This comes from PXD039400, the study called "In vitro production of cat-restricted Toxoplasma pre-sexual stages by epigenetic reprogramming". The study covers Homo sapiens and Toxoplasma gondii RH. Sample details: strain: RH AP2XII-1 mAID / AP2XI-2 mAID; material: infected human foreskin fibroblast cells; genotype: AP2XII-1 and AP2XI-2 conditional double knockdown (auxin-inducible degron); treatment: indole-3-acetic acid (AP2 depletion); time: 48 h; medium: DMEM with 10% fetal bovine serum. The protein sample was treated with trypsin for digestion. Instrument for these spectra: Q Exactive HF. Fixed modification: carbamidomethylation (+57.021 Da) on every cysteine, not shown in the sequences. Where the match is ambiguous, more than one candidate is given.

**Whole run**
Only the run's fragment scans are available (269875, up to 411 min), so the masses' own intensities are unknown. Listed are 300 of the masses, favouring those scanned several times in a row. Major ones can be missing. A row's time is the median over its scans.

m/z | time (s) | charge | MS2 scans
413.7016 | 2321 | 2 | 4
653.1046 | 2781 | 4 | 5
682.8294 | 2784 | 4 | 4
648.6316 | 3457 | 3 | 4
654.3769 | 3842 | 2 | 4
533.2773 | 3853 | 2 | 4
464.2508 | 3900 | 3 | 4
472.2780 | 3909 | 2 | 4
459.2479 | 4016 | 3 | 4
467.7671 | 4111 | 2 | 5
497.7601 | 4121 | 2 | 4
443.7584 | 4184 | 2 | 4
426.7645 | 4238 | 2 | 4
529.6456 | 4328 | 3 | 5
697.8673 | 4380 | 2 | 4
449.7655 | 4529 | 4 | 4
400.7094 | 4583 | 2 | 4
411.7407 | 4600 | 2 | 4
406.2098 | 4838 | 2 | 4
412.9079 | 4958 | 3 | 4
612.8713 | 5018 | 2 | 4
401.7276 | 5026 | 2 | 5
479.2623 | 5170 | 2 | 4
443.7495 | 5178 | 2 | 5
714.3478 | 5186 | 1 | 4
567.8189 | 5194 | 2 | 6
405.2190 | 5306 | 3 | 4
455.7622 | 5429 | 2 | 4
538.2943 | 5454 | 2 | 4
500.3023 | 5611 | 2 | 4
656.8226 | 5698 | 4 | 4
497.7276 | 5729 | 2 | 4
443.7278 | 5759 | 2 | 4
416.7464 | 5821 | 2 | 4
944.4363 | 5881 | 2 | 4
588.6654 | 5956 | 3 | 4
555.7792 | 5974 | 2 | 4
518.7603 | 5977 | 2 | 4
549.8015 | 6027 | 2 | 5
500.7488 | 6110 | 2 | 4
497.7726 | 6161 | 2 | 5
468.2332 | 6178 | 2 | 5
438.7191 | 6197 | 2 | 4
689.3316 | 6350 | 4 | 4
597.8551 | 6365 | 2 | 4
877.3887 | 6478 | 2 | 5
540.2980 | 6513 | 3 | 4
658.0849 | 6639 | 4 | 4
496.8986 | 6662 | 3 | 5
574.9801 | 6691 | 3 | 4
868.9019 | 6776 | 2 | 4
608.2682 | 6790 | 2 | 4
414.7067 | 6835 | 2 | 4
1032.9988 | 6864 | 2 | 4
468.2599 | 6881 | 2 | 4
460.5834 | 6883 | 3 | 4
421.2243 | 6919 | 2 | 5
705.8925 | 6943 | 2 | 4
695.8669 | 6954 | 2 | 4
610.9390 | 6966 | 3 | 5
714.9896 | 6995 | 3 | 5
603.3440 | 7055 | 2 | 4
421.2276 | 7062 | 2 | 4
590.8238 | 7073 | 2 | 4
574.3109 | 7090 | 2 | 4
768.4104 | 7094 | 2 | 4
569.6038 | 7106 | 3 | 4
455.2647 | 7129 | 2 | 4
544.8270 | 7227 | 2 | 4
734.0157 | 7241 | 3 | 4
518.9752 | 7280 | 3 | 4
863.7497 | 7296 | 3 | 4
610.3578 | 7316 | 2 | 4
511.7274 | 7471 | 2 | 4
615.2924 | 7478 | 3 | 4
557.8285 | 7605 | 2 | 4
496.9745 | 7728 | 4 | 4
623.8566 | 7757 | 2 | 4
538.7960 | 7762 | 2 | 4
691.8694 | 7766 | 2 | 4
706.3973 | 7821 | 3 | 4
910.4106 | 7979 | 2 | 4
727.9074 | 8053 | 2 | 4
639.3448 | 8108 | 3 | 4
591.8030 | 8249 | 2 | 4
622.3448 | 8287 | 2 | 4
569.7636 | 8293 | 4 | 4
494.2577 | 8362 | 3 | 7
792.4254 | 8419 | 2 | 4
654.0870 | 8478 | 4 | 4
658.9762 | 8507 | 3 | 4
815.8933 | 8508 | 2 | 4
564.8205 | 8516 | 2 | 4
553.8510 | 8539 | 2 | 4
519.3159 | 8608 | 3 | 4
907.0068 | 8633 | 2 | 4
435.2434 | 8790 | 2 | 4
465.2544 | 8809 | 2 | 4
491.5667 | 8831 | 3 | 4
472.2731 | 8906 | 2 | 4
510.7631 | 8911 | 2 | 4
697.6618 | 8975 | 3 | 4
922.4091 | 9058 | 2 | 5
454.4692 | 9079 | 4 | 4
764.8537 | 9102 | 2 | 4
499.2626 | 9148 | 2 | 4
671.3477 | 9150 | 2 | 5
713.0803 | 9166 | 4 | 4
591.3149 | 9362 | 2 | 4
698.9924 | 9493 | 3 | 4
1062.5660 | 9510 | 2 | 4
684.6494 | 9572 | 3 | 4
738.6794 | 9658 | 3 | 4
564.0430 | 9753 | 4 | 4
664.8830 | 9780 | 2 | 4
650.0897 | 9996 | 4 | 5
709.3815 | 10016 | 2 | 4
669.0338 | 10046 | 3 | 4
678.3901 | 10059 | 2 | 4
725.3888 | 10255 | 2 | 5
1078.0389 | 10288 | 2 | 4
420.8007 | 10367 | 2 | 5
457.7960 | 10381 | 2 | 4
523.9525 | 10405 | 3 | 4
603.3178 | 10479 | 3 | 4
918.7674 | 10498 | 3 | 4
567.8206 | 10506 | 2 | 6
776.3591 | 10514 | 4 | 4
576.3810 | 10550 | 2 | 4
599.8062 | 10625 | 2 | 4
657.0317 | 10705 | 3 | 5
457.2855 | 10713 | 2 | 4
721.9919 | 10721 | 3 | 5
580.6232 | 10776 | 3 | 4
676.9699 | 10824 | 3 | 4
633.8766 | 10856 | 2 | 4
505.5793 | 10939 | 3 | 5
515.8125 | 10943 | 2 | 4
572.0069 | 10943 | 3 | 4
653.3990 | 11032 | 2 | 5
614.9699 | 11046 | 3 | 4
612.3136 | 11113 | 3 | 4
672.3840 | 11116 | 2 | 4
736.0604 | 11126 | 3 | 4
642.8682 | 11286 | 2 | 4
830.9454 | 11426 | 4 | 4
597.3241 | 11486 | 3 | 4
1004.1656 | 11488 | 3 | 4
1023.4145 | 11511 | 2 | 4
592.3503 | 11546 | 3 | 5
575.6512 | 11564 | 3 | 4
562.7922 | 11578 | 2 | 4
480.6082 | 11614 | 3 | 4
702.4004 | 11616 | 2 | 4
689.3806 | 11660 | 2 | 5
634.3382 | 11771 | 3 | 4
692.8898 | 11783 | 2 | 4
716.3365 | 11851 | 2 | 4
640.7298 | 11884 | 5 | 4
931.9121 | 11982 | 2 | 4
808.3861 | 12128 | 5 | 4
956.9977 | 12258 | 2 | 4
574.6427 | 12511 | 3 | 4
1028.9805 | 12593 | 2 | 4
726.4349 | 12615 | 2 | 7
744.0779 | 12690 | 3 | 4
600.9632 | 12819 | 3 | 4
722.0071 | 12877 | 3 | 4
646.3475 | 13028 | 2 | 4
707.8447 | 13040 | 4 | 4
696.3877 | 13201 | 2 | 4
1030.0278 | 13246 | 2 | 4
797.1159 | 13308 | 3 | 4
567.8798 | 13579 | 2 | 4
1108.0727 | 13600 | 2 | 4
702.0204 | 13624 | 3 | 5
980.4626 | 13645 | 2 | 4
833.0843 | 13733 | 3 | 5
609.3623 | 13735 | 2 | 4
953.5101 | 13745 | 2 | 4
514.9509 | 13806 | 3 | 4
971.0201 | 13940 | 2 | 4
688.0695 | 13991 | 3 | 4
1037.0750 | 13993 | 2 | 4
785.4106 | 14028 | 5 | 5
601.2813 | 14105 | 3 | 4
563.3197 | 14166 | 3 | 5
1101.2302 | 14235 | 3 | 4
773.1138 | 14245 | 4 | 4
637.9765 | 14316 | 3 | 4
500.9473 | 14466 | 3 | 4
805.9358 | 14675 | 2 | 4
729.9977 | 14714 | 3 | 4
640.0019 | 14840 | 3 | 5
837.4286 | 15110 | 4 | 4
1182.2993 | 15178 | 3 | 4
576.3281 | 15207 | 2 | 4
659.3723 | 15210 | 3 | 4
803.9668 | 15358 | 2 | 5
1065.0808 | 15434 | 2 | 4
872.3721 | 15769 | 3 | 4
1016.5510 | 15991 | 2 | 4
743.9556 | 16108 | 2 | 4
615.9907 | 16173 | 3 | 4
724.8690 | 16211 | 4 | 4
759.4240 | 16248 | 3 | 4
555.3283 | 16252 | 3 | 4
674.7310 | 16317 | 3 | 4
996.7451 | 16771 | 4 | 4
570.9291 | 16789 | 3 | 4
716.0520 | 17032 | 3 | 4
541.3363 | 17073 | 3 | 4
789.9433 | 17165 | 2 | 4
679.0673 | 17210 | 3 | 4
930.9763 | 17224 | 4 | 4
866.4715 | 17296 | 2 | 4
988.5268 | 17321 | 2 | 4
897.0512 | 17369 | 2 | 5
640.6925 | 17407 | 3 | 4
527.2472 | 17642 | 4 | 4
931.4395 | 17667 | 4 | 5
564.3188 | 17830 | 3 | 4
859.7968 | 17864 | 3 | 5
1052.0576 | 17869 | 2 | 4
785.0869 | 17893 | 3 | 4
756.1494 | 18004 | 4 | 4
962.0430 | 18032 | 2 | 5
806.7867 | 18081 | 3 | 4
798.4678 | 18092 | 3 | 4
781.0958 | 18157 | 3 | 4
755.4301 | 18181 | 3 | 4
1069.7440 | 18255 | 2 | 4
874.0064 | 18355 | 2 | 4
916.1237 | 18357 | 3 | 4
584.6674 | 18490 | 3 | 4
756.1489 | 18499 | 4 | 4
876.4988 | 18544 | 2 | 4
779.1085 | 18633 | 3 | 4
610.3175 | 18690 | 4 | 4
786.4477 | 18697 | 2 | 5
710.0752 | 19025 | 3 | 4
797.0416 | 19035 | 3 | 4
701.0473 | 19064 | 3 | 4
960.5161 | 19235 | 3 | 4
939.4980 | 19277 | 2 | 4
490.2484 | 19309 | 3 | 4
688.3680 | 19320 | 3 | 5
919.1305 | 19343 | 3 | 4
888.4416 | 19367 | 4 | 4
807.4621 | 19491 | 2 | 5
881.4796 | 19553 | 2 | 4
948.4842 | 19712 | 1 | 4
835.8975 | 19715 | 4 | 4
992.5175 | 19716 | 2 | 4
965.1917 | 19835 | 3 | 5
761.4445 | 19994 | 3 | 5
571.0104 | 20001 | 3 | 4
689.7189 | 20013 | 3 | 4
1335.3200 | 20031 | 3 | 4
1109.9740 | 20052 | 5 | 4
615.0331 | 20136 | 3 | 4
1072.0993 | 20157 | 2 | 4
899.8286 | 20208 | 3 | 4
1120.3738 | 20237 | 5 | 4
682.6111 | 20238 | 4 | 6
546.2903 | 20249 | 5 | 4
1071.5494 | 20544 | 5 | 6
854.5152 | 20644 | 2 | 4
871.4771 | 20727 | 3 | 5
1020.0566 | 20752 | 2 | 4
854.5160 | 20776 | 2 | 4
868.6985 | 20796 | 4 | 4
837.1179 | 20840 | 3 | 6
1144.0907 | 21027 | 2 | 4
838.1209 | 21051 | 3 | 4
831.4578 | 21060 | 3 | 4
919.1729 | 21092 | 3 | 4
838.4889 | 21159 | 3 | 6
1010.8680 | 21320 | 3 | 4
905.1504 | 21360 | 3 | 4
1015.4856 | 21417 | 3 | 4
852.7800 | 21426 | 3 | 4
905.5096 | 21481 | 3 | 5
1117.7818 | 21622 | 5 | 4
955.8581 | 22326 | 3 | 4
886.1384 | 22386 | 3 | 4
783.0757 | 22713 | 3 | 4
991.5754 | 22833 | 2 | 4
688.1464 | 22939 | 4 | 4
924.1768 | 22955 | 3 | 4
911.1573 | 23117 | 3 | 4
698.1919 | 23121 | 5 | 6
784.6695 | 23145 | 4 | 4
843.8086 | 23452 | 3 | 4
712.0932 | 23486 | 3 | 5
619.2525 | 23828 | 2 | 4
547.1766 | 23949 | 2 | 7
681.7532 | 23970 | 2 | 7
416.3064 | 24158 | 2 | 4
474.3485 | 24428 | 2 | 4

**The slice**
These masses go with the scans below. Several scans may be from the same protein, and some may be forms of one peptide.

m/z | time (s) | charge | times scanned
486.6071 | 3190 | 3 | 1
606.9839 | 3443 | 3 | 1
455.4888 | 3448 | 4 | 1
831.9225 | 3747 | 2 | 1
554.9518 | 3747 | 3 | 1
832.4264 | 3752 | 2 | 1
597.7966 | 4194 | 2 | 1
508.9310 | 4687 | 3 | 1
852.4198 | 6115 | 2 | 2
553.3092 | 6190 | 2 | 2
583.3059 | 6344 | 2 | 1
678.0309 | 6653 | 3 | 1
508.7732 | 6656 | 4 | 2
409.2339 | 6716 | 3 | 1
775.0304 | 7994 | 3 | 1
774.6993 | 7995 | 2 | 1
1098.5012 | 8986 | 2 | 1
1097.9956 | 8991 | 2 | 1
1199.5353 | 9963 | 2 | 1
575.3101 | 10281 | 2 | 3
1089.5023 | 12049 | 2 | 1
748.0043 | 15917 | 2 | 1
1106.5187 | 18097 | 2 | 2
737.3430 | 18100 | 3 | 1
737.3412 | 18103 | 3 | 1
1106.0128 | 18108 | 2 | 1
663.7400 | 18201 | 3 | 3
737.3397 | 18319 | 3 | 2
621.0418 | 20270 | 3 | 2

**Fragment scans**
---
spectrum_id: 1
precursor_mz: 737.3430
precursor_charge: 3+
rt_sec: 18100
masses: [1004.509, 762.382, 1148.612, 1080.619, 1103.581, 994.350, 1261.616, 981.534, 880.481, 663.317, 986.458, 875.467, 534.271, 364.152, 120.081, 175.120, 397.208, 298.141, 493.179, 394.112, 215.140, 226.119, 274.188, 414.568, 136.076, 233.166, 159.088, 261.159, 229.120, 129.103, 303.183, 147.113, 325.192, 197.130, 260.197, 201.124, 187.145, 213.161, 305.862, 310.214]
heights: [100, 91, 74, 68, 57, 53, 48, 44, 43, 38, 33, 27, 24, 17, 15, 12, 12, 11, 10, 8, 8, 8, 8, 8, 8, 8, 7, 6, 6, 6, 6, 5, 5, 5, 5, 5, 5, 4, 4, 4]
Labelled peaks: 175.120: y1; 274.188: y2; 534.271: y4; 663.317: y5; 762.382: y6; 875.467: y7; 1004.509: y8; 1103.581: y9; 394.112: b3; 493.179: b4; 994.350: b8; 201.124: internal VE-CO; 213.161: internal LV; 229.120: internal VE
Interpretation: MDM(ox)VEDQELVELVEMEVR 70%; alternatively M(ox)DMVEDQELVELVEMEVR 30%

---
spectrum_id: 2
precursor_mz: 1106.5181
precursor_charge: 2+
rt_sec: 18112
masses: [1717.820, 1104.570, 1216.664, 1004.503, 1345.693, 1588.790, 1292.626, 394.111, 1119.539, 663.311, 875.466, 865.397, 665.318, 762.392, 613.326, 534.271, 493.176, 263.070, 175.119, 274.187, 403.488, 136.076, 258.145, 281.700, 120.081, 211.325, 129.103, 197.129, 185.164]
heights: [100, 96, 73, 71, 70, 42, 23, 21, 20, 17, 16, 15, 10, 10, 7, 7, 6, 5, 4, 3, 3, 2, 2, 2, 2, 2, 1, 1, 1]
Labelled peaks: 175.119: y1; 274.187: y2; 534.271: y4; 663.311: y5; 762.392: y6; 875.466: y7; 1004.503: y8; 1216.664: y10; 1345.693: y11; 1588.790: y13; 1717.820: y14; 263.070: b2; 394.111: b3; 493.176: b4
Interpretation: M(ox)DMVEDQELVELVEMEVR via the M+2 peak 95%; alternatively MDM(ox)VEDQELVELVEMEVR via the M+2 peak 5%

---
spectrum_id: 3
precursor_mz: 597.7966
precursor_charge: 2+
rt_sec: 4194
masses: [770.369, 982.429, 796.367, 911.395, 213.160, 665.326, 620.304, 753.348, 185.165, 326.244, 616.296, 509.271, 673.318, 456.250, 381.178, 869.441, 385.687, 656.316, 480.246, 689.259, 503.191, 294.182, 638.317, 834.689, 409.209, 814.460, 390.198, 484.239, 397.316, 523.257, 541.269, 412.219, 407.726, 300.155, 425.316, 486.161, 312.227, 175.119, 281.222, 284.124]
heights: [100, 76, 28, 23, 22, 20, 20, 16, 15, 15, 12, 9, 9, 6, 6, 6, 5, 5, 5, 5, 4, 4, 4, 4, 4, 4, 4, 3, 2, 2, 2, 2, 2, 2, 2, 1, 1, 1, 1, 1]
Labelled peaks: 294.182: y2; 409.209: y3; 480.246: y4; 665.326: y6; 796.367: y7; 911.395: y8; 982.429: y9; 213.160: b2; 185.165: a2; 300.155: internal LAD
Interpretation: VLADMGQADFK 99%

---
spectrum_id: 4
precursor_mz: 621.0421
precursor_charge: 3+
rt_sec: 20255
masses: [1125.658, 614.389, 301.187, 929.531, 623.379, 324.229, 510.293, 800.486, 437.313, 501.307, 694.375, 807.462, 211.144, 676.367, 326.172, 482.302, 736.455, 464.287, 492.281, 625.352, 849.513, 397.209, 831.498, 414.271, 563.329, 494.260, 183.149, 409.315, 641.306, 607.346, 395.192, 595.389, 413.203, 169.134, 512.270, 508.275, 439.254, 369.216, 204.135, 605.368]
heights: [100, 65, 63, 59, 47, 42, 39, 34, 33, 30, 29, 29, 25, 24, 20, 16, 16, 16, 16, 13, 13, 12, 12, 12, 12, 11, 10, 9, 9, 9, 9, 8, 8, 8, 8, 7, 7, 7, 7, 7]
Labelled peaks: 204.135: y2; 301.187: y3; 414.271: y4; 501.307: y5; 614.389: y6; 800.486: y8; 929.531: y9; 1125.658: y11; 563.329: y11²⁺; 397.209: b4; 510.293: b5; 623.379: b6; 736.455: b7; 492.281: b5-H2O; 605.368: b6-H2O; 369.216: a4; 482.302: a5; 183.149: internal LP-CO; 211.144: internal LP; 324.229: internal LPL; 326.172: internal DLP; 413.203: internal PVES; 437.313: internal LPLI; 439.254: internal DLPL; 512.270: internal PVESV; 625.352: internal PVESVL
Interpretation: ADLPLIIPVESVLSIPGK 99%

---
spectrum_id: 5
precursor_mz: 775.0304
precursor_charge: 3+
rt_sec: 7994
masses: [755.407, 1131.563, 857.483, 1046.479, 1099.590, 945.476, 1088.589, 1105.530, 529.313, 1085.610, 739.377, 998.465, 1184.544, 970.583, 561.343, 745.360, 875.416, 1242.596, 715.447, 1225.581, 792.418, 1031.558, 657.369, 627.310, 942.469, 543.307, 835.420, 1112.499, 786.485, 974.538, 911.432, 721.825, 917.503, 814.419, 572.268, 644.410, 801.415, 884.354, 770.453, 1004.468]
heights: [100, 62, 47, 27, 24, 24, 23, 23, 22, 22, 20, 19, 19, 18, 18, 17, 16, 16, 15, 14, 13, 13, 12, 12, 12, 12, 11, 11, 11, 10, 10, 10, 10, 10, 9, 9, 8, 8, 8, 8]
Labelled peaks: 529.313: y4; 755.407: y6
Interpretation: TIQDLM(ox)QACDDFIPEPERK via the M+1 peak 45%

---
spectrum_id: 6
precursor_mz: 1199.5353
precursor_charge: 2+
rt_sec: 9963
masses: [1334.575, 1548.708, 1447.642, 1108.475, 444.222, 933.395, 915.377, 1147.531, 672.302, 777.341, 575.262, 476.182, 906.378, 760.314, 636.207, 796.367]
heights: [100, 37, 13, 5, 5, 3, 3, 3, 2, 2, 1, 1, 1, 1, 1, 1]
Labelled peaks: 444.222: y4; 575.262: y5; 777.341: y7; 906.378: y8; 1108.475: y10; 1334.575: y12; 1548.708: y14; 476.182: b5; 636.207: b6; 760.314: y7-NH3
Interpretation: TGDMACTITLPETTEMAMPGDR 90%

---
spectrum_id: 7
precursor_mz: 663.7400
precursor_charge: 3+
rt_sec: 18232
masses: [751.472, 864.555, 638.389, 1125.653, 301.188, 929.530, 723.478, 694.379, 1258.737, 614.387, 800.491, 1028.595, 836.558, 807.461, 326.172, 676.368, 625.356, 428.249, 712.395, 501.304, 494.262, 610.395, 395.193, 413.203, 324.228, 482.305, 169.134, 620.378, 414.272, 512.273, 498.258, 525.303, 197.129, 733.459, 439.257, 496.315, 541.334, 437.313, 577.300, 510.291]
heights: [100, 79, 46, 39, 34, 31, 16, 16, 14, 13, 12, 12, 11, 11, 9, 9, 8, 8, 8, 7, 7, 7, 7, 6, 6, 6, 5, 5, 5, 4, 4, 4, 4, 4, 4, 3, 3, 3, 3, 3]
Compared with scan 4, the neutral mass is about 128.09 Da heavier. The peaks in common include that scan's y3, y4, y5, y6, y8, y9 and y11. Shifted by that mass: scan 4's b4 to 525.303 (b5 here), b5 to 638.389 (b6 here), b6 to 751.472 (b7 here), b7 to 864.555 (b8 here).
Labelled peaks: 301.188: y3; 414.272: y4; 501.304: y5; 614.387: y6; 800.491: y8; 929.530: y9; 1028.595: y10; 1125.653: y11; 428.249: b4; 525.303: b5; 638.389: b6; 751.472: b7; 864.555: b8; 620.378: b6-H2O; 733.459: b7-H2O; 1258.737: b12-H2O; 610.395: a6; 723.478: a7; 836.558: a8; 169.134: internal PV-CO; 197.129: internal PV; 324.228: internal LPL; 326.172: internal DLP; 413.203: internal PVES; 437.313: internal LPLI; 439.257: internal DLPL; 512.273: internal PVESV; 625.356: internal PVESVL
Interpretation: KADLPLIIPVESVLSIPGK 99%

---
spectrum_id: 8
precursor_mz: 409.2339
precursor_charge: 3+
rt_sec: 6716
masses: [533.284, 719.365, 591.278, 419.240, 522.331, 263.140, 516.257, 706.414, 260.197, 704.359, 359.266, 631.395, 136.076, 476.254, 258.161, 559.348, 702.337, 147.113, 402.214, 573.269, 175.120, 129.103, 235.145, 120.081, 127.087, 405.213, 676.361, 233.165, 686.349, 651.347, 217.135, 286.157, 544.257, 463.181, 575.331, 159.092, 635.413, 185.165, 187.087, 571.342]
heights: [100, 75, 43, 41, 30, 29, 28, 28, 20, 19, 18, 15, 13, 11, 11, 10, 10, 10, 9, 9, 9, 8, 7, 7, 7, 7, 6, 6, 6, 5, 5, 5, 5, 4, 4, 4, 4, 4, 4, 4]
Labelled peaks: 147.113: y1; 260.197: y2; 359.266: y3; 522.331: y4; 635.413: y5; 405.213: b3; 476.254: b4; 591.278: b5; 704.359: b6; 129.103: y1-H2O; 258.161: b2-H2O; 573.269: b5-H2O; 686.349: b6-H2O; 463.181: internal FEAD; 120.081: F immonium; 136.076: Y immonium
Interpretation: KFEADLYVLK 99%

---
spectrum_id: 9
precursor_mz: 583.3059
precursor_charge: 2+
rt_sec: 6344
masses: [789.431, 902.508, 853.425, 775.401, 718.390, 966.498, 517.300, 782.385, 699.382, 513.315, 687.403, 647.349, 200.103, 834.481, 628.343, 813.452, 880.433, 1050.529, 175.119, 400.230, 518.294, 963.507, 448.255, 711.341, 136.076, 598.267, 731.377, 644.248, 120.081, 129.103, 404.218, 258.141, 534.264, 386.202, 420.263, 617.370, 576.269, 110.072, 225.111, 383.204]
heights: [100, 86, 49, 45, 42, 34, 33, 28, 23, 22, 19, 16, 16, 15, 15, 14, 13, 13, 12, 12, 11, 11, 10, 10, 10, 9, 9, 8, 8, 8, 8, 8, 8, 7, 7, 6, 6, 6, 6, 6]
Labelled peaks: 175.119: y1; 598.267: y4; 782.385: y6; 853.425: y7; 200.103: b2; 534.264: y4-CH4SO; 647.349: y5-CH4SO; 718.390: y6-CH4SO; 789.431: y7-CH4SO; 902.508: y8-CH4SO; 120.081: F immonium
Interpretation: AQIAALEM(ox)FR 99%

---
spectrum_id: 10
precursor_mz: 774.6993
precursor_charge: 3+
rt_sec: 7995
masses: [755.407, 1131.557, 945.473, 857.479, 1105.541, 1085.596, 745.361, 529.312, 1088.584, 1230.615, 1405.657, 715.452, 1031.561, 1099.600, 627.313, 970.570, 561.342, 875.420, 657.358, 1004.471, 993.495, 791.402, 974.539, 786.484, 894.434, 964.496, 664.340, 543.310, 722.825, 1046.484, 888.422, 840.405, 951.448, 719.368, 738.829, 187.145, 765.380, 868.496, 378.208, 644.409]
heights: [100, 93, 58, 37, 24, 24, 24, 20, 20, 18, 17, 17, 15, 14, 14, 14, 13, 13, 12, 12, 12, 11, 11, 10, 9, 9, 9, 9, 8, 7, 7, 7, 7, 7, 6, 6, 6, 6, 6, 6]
Labelled peaks: 529.312: y4; 755.407: y6; 378.208: y6²⁺; 868.496: y7; 1405.657: y11; 187.145: a2
Interpretation: TIQDLM(ox)QACDDFIPEPERK 90%

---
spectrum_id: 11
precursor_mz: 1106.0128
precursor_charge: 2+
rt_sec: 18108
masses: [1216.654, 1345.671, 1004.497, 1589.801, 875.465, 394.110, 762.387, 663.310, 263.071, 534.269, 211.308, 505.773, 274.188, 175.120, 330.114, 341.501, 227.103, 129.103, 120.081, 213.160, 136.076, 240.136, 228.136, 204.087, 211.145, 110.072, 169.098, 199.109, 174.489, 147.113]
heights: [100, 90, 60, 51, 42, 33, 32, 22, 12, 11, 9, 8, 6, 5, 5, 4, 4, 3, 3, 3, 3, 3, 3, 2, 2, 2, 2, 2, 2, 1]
Labelled peaks: 175.120: y1; 274.188: y2; 534.269: y4; 663.310: y5; 762.387: y6; 875.465: y7; 1004.497: y8; 1216.654: y10; 263.071: b2; 394.110: b3; 330.114: b3-CH4SO; 213.160: internal LV
Interpretation: M(ox)DMVEDQELVELVEMEVR via the M+1 peak 90%; alternatively MDM(ox)VEDQELVELVEMEVR via the M+1 peak 5%

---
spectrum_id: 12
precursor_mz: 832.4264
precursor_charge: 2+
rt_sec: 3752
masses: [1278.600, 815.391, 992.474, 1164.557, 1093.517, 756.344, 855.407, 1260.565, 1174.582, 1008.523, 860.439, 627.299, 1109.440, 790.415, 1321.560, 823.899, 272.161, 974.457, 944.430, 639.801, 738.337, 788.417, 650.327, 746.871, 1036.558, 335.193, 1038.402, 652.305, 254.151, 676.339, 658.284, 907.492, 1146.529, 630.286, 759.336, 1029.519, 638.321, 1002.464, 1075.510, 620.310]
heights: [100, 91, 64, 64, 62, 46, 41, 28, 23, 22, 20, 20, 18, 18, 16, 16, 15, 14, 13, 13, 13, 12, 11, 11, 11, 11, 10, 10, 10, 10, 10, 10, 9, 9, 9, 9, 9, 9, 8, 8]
Labelled peaks: 335.193: y3; 627.299: y5; 756.344: y6; 855.407: y7; 992.474: y8; 1093.517: y9; 1164.557: y10; 1278.600: y11; 639.801: y11²⁺; 746.871: y13²⁺; 272.161: b3; 907.492: b9; 1036.558: b10; 738.337: y6-H2O; 974.457: y8-H2O; 1075.510: y9-H2O; 254.151: b3-H2O; 790.415: b8-H2O
Interpretation: GITINATHVEYETSK via the M+1 peak 99%

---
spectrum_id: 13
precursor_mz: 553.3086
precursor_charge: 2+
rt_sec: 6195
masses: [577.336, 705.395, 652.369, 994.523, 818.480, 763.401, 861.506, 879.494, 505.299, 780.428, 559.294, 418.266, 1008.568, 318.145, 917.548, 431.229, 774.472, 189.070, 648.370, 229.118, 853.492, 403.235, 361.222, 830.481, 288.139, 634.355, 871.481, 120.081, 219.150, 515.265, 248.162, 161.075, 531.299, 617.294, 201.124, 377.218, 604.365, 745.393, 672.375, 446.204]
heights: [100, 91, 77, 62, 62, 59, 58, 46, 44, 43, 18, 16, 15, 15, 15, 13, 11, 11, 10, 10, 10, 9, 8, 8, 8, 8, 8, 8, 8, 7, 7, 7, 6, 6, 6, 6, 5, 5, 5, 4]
Labelled peaks: 577.336: y5; 648.370: y6; 705.395: y7; 818.480: y8; 917.548: y9; 189.070: b2; 288.139: b3; 161.075: a2; 318.145: internal PGY; 431.229: internal PGYL
Interpretation: GMVLGAPGYLK 99%

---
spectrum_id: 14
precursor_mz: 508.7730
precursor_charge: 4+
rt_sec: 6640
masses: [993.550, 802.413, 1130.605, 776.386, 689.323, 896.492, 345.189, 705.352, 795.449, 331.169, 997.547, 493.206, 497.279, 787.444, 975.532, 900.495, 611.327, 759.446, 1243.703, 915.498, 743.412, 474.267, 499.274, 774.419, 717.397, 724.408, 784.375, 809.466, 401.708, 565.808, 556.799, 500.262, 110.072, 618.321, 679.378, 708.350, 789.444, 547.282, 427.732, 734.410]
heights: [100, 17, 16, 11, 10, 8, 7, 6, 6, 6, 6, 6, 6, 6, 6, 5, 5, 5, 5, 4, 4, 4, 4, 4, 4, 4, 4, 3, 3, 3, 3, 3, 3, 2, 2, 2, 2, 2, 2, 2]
Labelled peaks: 474.267: y4; 611.327: y5; 724.408: y6; 795.449: y7; 896.492: y8; 993.550: y9; 497.279: y9²⁺; 1130.605: y10; 565.808: y10²⁺; 1243.703: y11; 743.412: y13²⁺; 975.532: y9-H2O; 556.799: y10-H2O²⁺; 734.410: y13-H2O²⁺; 110.072: H immonium
Interpretation: VSCTVELLHPTALHEGLR 99%

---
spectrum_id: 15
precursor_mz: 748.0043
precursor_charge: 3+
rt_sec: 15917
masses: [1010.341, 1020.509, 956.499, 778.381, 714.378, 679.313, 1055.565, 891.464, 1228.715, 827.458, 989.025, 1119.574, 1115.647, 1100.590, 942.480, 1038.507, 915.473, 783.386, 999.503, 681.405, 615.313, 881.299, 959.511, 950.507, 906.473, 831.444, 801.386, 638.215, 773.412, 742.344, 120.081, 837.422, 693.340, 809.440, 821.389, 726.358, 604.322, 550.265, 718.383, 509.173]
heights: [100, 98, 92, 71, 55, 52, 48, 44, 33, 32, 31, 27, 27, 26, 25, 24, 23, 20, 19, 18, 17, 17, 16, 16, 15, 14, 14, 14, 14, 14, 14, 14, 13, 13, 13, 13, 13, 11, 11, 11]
Labelled peaks: 550.265: y4; 679.313: y5; 778.381: y6; 891.464: y7; 1020.509: y8; 1119.574: y9; 509.173: b4; 638.215: b5; 881.299: b7; 1010.341: b8; 615.313: y5-CH4SO; 714.378: y6-CH4SO; 827.458: y7-CH4SO; 956.499: y8-CH4SO
Interpretation: MDM(diox)VEDQELVELVEM(ox)EVR 50%; alternatively M(diox)DMVEDQELVELVEM(ox)EVR 35%

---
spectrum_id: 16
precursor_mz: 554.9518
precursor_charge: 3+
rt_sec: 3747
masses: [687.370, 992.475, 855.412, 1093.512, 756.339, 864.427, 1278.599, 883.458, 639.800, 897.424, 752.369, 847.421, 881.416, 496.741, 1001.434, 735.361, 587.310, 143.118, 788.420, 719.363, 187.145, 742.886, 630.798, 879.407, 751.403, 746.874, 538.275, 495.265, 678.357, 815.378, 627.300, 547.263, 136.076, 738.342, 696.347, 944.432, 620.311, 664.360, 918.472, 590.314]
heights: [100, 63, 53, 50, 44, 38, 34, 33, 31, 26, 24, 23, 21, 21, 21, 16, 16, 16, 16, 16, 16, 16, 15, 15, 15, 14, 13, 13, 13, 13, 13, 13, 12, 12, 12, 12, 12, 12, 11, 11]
Labelled peaks: 627.300: y5; 756.339: y6; 855.412: y7; 992.475: y8; 496.741: y8²⁺; 1093.512: y9; 547.263: y9²⁺; 1278.599: y11; 639.800: y11²⁺; 696.347: y12²⁺; 746.874: y13²⁺; 738.342: y6-H2O; 630.798: y11-H2O²⁺; 143.118: a2; 136.076: Y immonium
Interpretation: GITINATHVEYETSK 99%

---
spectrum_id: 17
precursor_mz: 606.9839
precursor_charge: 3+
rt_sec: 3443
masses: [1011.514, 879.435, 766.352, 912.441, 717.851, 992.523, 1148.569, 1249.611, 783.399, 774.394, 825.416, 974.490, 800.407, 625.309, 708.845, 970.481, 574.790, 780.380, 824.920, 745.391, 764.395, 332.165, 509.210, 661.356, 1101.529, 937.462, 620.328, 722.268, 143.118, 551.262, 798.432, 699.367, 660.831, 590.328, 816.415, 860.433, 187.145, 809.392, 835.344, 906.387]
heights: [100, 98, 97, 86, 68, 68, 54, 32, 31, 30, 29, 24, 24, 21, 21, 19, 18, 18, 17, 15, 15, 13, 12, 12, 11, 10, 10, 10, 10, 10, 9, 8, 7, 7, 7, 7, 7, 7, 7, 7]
Relative to scan 16, the neutral mass is about 156.10 Da heavier. Moved by the same mass, divided by the ion's charge: scan 16's y5 to 783.399 (y6 here), y6 to 912.441 (y7 here), y7 to 1011.514 (y8 here), y8 to 1148.569 (y9 here), y8²⁺ to 574.790 (y9²⁺ here).
Labelled peaks: 620.328: y5; 783.399: y6; 912.441: y7; 1011.514: y8; 1148.569: y9; 574.790: y9²⁺; 1249.611: y10; 625.309: y10²⁺; 660.831: y11²⁺; 717.851: y12²⁺; 774.394: y13²⁺; 824.920: y14²⁺; 708.845: y12-H2O²⁺; 816.415: y14-NH3²⁺; 143.118: a2; 825.416: y14²⁺ 13C
Interpretation: GITINATHVEYETSKR 99%
Probable co-eluting peptide: M(ox)ALICSAVSSR/2 at m/z 605.80, with 332.165: b3; 766.352: y7; 879.435: y8; 992.523: y9

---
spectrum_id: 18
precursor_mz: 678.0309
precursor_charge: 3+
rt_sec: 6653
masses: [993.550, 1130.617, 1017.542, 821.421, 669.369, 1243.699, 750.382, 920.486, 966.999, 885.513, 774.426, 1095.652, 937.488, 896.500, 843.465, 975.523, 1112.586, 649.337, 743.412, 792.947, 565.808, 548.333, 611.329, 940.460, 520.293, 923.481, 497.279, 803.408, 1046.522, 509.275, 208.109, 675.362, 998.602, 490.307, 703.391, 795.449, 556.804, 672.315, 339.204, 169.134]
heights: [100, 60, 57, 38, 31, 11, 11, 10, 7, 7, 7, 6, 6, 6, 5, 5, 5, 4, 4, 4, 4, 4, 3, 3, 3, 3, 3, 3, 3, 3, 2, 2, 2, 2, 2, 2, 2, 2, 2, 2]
The same neutral mass as scan 14, in a different charge state and at about the same time. Shared peaks include scan 14's y7, y8, y9, y9²⁺, y10, y10²⁺, y11 and y13²⁺.
Labelled peaks: 611.329: y5; 795.449: y7; 896.500: y8; 993.550: y9; 497.279: y9²⁺; 1130.617: y10; 565.808: y10²⁺; 1243.699: y11; 743.412: y13²⁺; 792.947: y14²⁺; 843.465: y15²⁺; 923.481: y16²⁺; 966.999: y17²⁺; 975.523: y9-H2O; 1112.586: y10-H2O; 556.804: y10-H2O²⁺; 920.486: b17-H2O²⁺
Interpretation: VSCTVELLHPTALHEGLR 99%
Probable co-eluting peptide: QPLPVATETMLR/2 at m/z 678.37, with 339.204: b3; 520.293: y4; 649.337: y5; 750.382: y6; 821.421: y7; 1017.542: y9

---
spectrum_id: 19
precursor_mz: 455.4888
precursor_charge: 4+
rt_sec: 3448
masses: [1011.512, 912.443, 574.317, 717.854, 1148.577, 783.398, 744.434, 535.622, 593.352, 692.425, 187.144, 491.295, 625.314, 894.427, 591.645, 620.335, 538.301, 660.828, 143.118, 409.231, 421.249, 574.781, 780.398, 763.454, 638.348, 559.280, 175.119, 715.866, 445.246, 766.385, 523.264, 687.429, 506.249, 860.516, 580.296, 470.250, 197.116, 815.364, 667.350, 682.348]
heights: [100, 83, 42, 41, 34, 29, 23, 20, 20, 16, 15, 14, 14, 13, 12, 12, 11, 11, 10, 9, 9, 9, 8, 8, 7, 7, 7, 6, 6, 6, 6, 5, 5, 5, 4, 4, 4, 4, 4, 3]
The same neutral mass as scan 17, at another charge and at about the same time. Recurring here: that scan's y6, y7, y8, y9, y9²⁺, y10²⁺, y11²⁺ and y12²⁺.
Labelled peaks: 175.119: y1; 491.295: y4; 620.335: y5; 783.398: y6; 912.443: y7; 1011.512: y8; 1148.577: y9; 574.781: y9²⁺; 625.314: y10²⁺; 660.828: y11²⁺; 717.854: y12²⁺; 766.385: y6-NH3; 894.427: y7-H2O; 445.246: b9-H2O²⁺; 143.118: a2
Interpretation: GITINATHVEYETSKR 99%

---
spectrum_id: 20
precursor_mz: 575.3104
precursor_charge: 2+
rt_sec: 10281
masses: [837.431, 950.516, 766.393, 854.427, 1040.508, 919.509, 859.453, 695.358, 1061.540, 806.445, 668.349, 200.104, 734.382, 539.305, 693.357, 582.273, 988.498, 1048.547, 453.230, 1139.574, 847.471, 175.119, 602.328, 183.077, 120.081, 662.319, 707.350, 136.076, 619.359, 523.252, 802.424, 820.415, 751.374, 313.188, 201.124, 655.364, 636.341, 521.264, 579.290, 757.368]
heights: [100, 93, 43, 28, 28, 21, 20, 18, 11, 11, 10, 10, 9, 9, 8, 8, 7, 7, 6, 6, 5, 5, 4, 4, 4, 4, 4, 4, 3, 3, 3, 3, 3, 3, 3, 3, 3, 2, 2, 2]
Relative to scan 9, the neutral mass is about 15.99 Da lighter. The peaks in common include that scan's b2 and y1. Moved by the same mass: that scan's y4 to 582.273, y6 to 766.393, y7 to 837.431.
Labelled peaks: 175.119: y1; 453.230: y3; 582.273: y4; 695.358: y5; 766.393: y6; 837.431: y7; 950.516: y8; 200.104: b2; 313.188: b3; 1061.540: y9-NH3; 183.077: b2-NH3; 120.081: F immonium
Interpretation: AQIAALEMFR 99%

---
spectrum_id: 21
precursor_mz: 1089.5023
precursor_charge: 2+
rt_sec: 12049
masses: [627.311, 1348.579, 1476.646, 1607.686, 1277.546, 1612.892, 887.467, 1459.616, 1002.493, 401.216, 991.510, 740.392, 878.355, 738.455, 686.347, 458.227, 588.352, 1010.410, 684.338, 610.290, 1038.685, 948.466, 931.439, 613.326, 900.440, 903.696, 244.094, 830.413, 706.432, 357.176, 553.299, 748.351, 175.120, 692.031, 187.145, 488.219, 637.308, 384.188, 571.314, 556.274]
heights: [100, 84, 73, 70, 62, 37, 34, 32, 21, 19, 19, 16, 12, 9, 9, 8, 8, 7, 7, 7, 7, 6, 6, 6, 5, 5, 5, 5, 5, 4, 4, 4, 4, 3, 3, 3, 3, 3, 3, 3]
Labelled peaks: 175.120: y1; 401.216: y3; 627.311: y5; 740.392: y6; 887.467: y7; 1002.493: y8; 1277.546: y10; 1348.579: y11; 1476.646: y12; 1607.686: y13; 458.227: b4; 571.314: b5; 830.413: b7; 384.188: y3-NH3; 610.290: y5-NH3; 1459.616: y12-NH3; 553.299: b5-H2O; 684.338: b6-H2O; 187.145: a2; 244.094: internal QD; 357.176: internal IQD; 488.219: internal QDLM
Interpretation: TIQDLMQACDDFIPEPER 99%

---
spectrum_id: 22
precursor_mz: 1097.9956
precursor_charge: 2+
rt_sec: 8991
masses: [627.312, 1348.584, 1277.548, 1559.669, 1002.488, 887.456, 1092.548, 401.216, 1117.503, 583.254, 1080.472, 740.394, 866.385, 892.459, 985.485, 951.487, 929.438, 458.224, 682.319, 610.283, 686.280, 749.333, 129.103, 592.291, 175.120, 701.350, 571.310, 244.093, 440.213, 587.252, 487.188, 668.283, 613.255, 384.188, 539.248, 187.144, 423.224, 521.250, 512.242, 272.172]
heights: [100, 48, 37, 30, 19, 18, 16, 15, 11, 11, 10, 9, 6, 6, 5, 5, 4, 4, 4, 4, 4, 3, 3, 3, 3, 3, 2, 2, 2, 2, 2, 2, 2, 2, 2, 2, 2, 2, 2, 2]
Labelled peaks: 175.120: y1; 401.216: y3; 627.312: y5; 740.394: y6; 887.456: y7; 1002.488: y8; 1117.503: y9; 1277.548: y10; 1348.584: y11; 458.224: b4; 571.310: b5; 384.188: y3-NH3; 512.242: y4-H2O; 610.283: y5-NH3; 440.213: b4-H2O; 187.144: a2; 244.093: internal QD
Interpretation: TIQDLM(ox)QACDDFIPEPER via the M+1 peak 98%

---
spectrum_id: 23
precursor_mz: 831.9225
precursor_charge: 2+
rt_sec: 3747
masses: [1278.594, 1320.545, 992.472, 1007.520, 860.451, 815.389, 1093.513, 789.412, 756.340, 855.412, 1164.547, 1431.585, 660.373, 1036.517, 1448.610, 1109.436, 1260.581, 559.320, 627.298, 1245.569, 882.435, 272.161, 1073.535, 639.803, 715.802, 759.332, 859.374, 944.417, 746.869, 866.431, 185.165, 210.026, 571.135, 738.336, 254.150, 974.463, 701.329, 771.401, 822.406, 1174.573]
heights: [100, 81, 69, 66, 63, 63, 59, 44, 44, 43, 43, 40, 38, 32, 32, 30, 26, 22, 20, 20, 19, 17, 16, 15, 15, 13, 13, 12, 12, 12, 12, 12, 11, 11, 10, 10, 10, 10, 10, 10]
Same neutral mass as scan 16, in a different charge state and at about the same time. The peaks in common include that scan's y5, y6, y7, y8, y9, y11, y11²⁺ and y13²⁺.
Labelled peaks: 627.298: y5; 756.340: y6; 855.412: y7; 992.472: y8; 1093.513: y9; 1164.547: y10; 1278.594: y11; 639.803: y11²⁺; 746.869: y13²⁺; 272.161: b3; 738.336: y6-H2O; 974.463: y8-H2O; 1260.581: y11-H2O; 254.150: b3-H2O
Interpretation: GITINATHVEYETSK 99%

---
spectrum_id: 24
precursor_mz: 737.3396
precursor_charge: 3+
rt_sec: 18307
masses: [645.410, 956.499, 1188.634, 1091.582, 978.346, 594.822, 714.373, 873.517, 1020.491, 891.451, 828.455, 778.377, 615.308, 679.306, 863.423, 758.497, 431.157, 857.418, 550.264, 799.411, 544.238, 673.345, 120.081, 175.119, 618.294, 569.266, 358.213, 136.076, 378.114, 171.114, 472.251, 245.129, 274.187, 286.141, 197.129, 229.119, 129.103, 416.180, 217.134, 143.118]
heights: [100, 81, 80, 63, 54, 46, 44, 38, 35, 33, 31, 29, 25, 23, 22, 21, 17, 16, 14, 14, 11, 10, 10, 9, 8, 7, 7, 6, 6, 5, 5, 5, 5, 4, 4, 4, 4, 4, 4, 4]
Labelled peaks: 175.119: y1; 274.187: y2; 550.264: y4; 679.306: y5; 778.377: y6; 891.451: y7; 1020.491: y8; 378.114: b3; 978.346: b8; 615.308: y5-CH4SO; 714.373: y6-CH4SO; 956.499: y8-CH4SO
Interpretation: MDMVEDQELVELVEM(ox)EVR 99%

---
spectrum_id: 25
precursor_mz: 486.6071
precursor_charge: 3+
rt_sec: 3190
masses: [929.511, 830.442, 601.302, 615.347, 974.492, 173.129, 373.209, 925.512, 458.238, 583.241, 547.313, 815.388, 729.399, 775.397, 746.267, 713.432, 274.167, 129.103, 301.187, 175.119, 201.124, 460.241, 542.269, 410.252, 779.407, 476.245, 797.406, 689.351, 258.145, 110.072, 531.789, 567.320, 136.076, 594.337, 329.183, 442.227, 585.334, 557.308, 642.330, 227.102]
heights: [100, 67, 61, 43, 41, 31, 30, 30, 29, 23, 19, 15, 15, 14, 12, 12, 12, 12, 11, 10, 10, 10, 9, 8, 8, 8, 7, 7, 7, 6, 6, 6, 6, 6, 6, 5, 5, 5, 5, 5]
Labelled peaks: 373.209: y3; 601.302: y5; 729.399: y6; 830.442: y7; 929.511: y8; 201.124: b2; 129.103: y1-H2O; 258.145: y2-H2O; 173.129: a2; 227.102: internal PE; 329.183: internal ASGI
Interpretation: TVASGIVTKPMPEK 90%

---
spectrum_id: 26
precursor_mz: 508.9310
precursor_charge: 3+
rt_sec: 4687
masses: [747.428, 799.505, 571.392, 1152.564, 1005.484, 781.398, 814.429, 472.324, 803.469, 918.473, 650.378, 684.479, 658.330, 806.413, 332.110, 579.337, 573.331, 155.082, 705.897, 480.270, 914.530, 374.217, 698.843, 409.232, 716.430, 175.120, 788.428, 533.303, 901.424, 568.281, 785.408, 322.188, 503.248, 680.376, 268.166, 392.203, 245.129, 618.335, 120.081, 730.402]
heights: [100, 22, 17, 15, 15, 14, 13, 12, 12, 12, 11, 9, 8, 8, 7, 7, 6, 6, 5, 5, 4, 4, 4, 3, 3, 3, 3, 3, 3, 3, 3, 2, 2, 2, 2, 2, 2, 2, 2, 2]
Labelled peaks: 618.335: y5; 781.398: y6; 1005.484: y8; 503.248: y8²⁺; 1152.564: y9; 698.843: y11²⁺; 901.424: y7-NH3; 120.081: F immonium
Interpretation: KPFFSHYRPQAF 99%

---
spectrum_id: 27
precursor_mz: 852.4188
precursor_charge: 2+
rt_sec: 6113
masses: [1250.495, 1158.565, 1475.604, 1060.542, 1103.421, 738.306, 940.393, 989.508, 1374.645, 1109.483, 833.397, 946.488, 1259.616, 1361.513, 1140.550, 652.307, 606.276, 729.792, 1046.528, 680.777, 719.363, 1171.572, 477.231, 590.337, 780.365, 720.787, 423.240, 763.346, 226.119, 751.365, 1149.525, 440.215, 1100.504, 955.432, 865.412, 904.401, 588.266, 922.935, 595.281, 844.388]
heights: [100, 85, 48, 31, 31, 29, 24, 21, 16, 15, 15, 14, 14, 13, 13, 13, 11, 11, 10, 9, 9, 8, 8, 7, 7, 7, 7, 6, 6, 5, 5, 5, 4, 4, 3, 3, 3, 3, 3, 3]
Labelled peaks: 590.337: y5; 989.508: y9; 1060.542: y10; 1374.645: y13; 1171.572: y11-NH3
Interpretation: TLDDAQAGDQVGCLLK 90%
Probable co-eluting peptide: VDIDTPDINIEGSEGK/2 at m/z 851.41, with 477.231: y5; 606.276: y6; 833.397: y8; 946.488: y9; 1158.565: y11; 1259.616: y12

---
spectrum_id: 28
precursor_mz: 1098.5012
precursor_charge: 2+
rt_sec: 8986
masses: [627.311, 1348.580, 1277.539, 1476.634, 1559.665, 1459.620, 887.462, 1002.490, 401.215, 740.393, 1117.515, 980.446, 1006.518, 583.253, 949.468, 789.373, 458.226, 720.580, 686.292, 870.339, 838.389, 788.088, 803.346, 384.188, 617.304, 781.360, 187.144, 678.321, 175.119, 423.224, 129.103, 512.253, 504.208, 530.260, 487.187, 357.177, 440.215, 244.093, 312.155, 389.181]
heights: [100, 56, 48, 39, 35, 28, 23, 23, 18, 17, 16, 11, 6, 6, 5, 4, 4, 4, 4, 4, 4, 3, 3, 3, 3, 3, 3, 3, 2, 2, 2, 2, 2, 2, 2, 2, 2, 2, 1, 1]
Labelled peaks: 175.119: y1; 401.215: y3; 530.260: y4; 627.311: y5; 740.393: y6; 887.462: y7; 1002.490: y8; 1117.515: y9; 1277.539: y10; 1348.580: y11; 1476.634: y12; 458.226: b4; 384.188: y3-NH3; 512.253: y4-H2O; 1459.620: y12-NH3; 803.346: y13-H2O²⁺; 440.215: b4-H2O; 187.144: a2; 244.093: internal QD; 357.177: internal IQD
Interpretation: TIQDLM(ox)QACDDFIPEPER via the M+2 peak 99%

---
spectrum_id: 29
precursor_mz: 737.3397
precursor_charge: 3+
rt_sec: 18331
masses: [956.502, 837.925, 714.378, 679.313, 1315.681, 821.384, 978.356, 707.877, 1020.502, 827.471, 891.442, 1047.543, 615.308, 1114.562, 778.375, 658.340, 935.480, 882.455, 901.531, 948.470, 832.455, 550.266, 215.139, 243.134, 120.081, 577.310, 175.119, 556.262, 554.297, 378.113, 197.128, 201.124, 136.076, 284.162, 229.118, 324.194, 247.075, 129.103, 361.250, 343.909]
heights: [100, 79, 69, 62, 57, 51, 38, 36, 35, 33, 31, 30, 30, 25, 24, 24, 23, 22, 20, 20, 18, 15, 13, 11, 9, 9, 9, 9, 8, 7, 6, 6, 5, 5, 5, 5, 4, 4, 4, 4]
Same precursor as scan 24 and at about the same time. The peaks in common include scan 24's b3, b8, y1, y4, y5, y6 and y8.
Labelled peaks: 175.119: y1; 550.266: y4; 679.313: y5; 778.375: y6; 1020.502: y8; 247.075: b2; 378.113: b3; 978.356: b8; 615.308: y5-CH4SO; 714.378: y6-CH4SO; 956.502: y8-CH4SO
Interpretation: MDMVEDQELVELVEM(ox)EVR 90%

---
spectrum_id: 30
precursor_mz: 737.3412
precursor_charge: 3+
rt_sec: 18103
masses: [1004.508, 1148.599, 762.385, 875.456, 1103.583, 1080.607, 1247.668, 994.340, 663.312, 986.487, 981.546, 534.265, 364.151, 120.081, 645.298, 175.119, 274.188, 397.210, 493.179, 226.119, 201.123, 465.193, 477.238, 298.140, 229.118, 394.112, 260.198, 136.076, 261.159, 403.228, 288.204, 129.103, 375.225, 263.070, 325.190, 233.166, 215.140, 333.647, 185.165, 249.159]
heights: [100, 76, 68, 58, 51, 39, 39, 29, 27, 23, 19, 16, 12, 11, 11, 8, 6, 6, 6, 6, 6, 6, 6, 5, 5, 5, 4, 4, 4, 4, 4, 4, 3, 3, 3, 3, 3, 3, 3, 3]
Labelled peaks: 175.119: y1; 274.188: y2; 403.228: y3; 534.265: y4; 663.312: y5; 762.385: y6; 875.456: y7; 1004.508: y8; 1103.583: y9; 263.070: b2; 394.112: b3; 493.179: b4; 994.340: b8; 645.298: y5-H2O; 986.487: y8-H2O; 201.123: internal VE-CO; 229.118: internal VE
Interpretation: M(ox)DMVEDQELVELVEMEVR 85%; alternatively MDM(ox)VEDQELVELVEMEVR 10%

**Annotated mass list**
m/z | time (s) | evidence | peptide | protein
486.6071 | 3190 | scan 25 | TVASGIVTKPMPEK | Elongation factor Tu (B9PLT1)
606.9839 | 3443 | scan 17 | GITINATHVEYETSKR | Elongation factor Tu (B9PLT1)
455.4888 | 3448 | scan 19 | GITINATHVEYETSKR | Elongation factor Tu (B9PLT1)
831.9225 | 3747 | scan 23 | GITINATHVEYETSK | Elongation factor Tu (B9PLT1)
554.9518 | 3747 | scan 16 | GITINATHVEYETSK | Elongation factor Tu (B9PLT1)
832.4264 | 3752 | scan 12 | GITINATHVEYETSK via the M+1 peak | Elongation factor Tu (B9PLT1)
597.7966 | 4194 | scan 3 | VLADMGQADFK | Elongation factor Tu (B9PLT1)
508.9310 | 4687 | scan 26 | KPFFSHYRPQAF | Elongation factor Tu (B9PLT1)
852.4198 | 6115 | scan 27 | TLDDAQAGDQVGCLLK | Elongation factor Tu (B9PLT1)
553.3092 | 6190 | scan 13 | GMVLGAPGYLK | Elongation factor Tu (B9PLT1)
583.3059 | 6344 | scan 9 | AQIAALEM(ox)FR | Elongation factor Tu (B9PLT1)
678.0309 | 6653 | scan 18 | VSCTVELLHPTALHEGLR | Elongation factor Tu (B9PLT1)
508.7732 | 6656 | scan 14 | VSCTVELLHPTALHEGLR | Elongation factor Tu (B9PLT1)
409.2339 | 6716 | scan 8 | KFEADLYVLK | Elongation factor Tu (B9PLT1)
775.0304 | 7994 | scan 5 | TIQDLM(ox)QACDDFIPEPERK via the M+1 peak (only a guess) | Elongation factor Tu (B9PLT1), if the peptide is right
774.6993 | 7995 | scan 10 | TIQDLM(ox)QACDDFIPEPERK | Elongation factor Tu (B9PLT1)
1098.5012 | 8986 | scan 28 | TIQDLM(ox)QACDDFIPEPER via the M+2 peak | Elongation factor Tu (B9PLT1)
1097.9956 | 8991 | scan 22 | TIQDLM(ox)QACDDFIPEPER via the M+1 peak | Elongation factor Tu (B9PLT1)
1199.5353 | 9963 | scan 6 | TGDMACTITLPETTEMAMPGDR | Elongation factor Tu (B9PLT1)
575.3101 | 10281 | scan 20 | AQIAALEMFR | Elongation factor Tu (B9PLT1)
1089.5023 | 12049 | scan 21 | TIQDLMQACDDFIPEPER | Elongation factor Tu (B9PLT1)
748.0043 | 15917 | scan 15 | MDM(diox)VEDQELVELVEM(ox)EVR (site uncertain) | Elongation factor Tu (B9PLT1)
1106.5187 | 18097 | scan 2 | M(ox)DMVEDQELVELVEMEVR via the M+2 peak (site uncertain) | Elongation factor Tu (B9PLT1)
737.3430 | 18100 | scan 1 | MDM(ox)VEDQELVELVEMEVR (site uncertain) | Elongation factor Tu (B9PLT1)
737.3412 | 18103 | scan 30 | M(ox)DMVEDQELVELVEMEVR (site uncertain) | Elongation factor Tu (B9PLT1)
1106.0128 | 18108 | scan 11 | M(ox)DMVEDQELVELVEMEVR via the M+1 peak (site uncertain) | Elongation factor Tu (B9PLT1)
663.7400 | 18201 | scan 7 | KADLPLIIPVESVLSIPGK | Elongation factor Tu (B9PLT1)
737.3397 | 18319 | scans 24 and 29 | MDMVEDQELVELVEM(ox)EVR | Elongation factor Tu (B9PLT1)
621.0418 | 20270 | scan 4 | ADLPLIIPVESVLSIPGK | Elongation factor Tu (B9PLT1)

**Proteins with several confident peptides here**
- Scans 1, 2, 3, 4, 6, 7, 8, 9, 10, 11, 12, 13, 14, 15, 16, 17, 18, 19, 20, 21, 22, 23, 24, 25, 26, 27, 28, 29 and 30: 16 peptides of Elongation factor Tu (BN1205_072470, B9PLT1, Toxoplasma gondii). These scans cover residues 188-198, 213-228, 291-308, 343-379, 410-419, 421-436, 446-456, 460-469, 477-488, 491-530 and 539-552 of its 552 residues. Scan 5 may belong here too.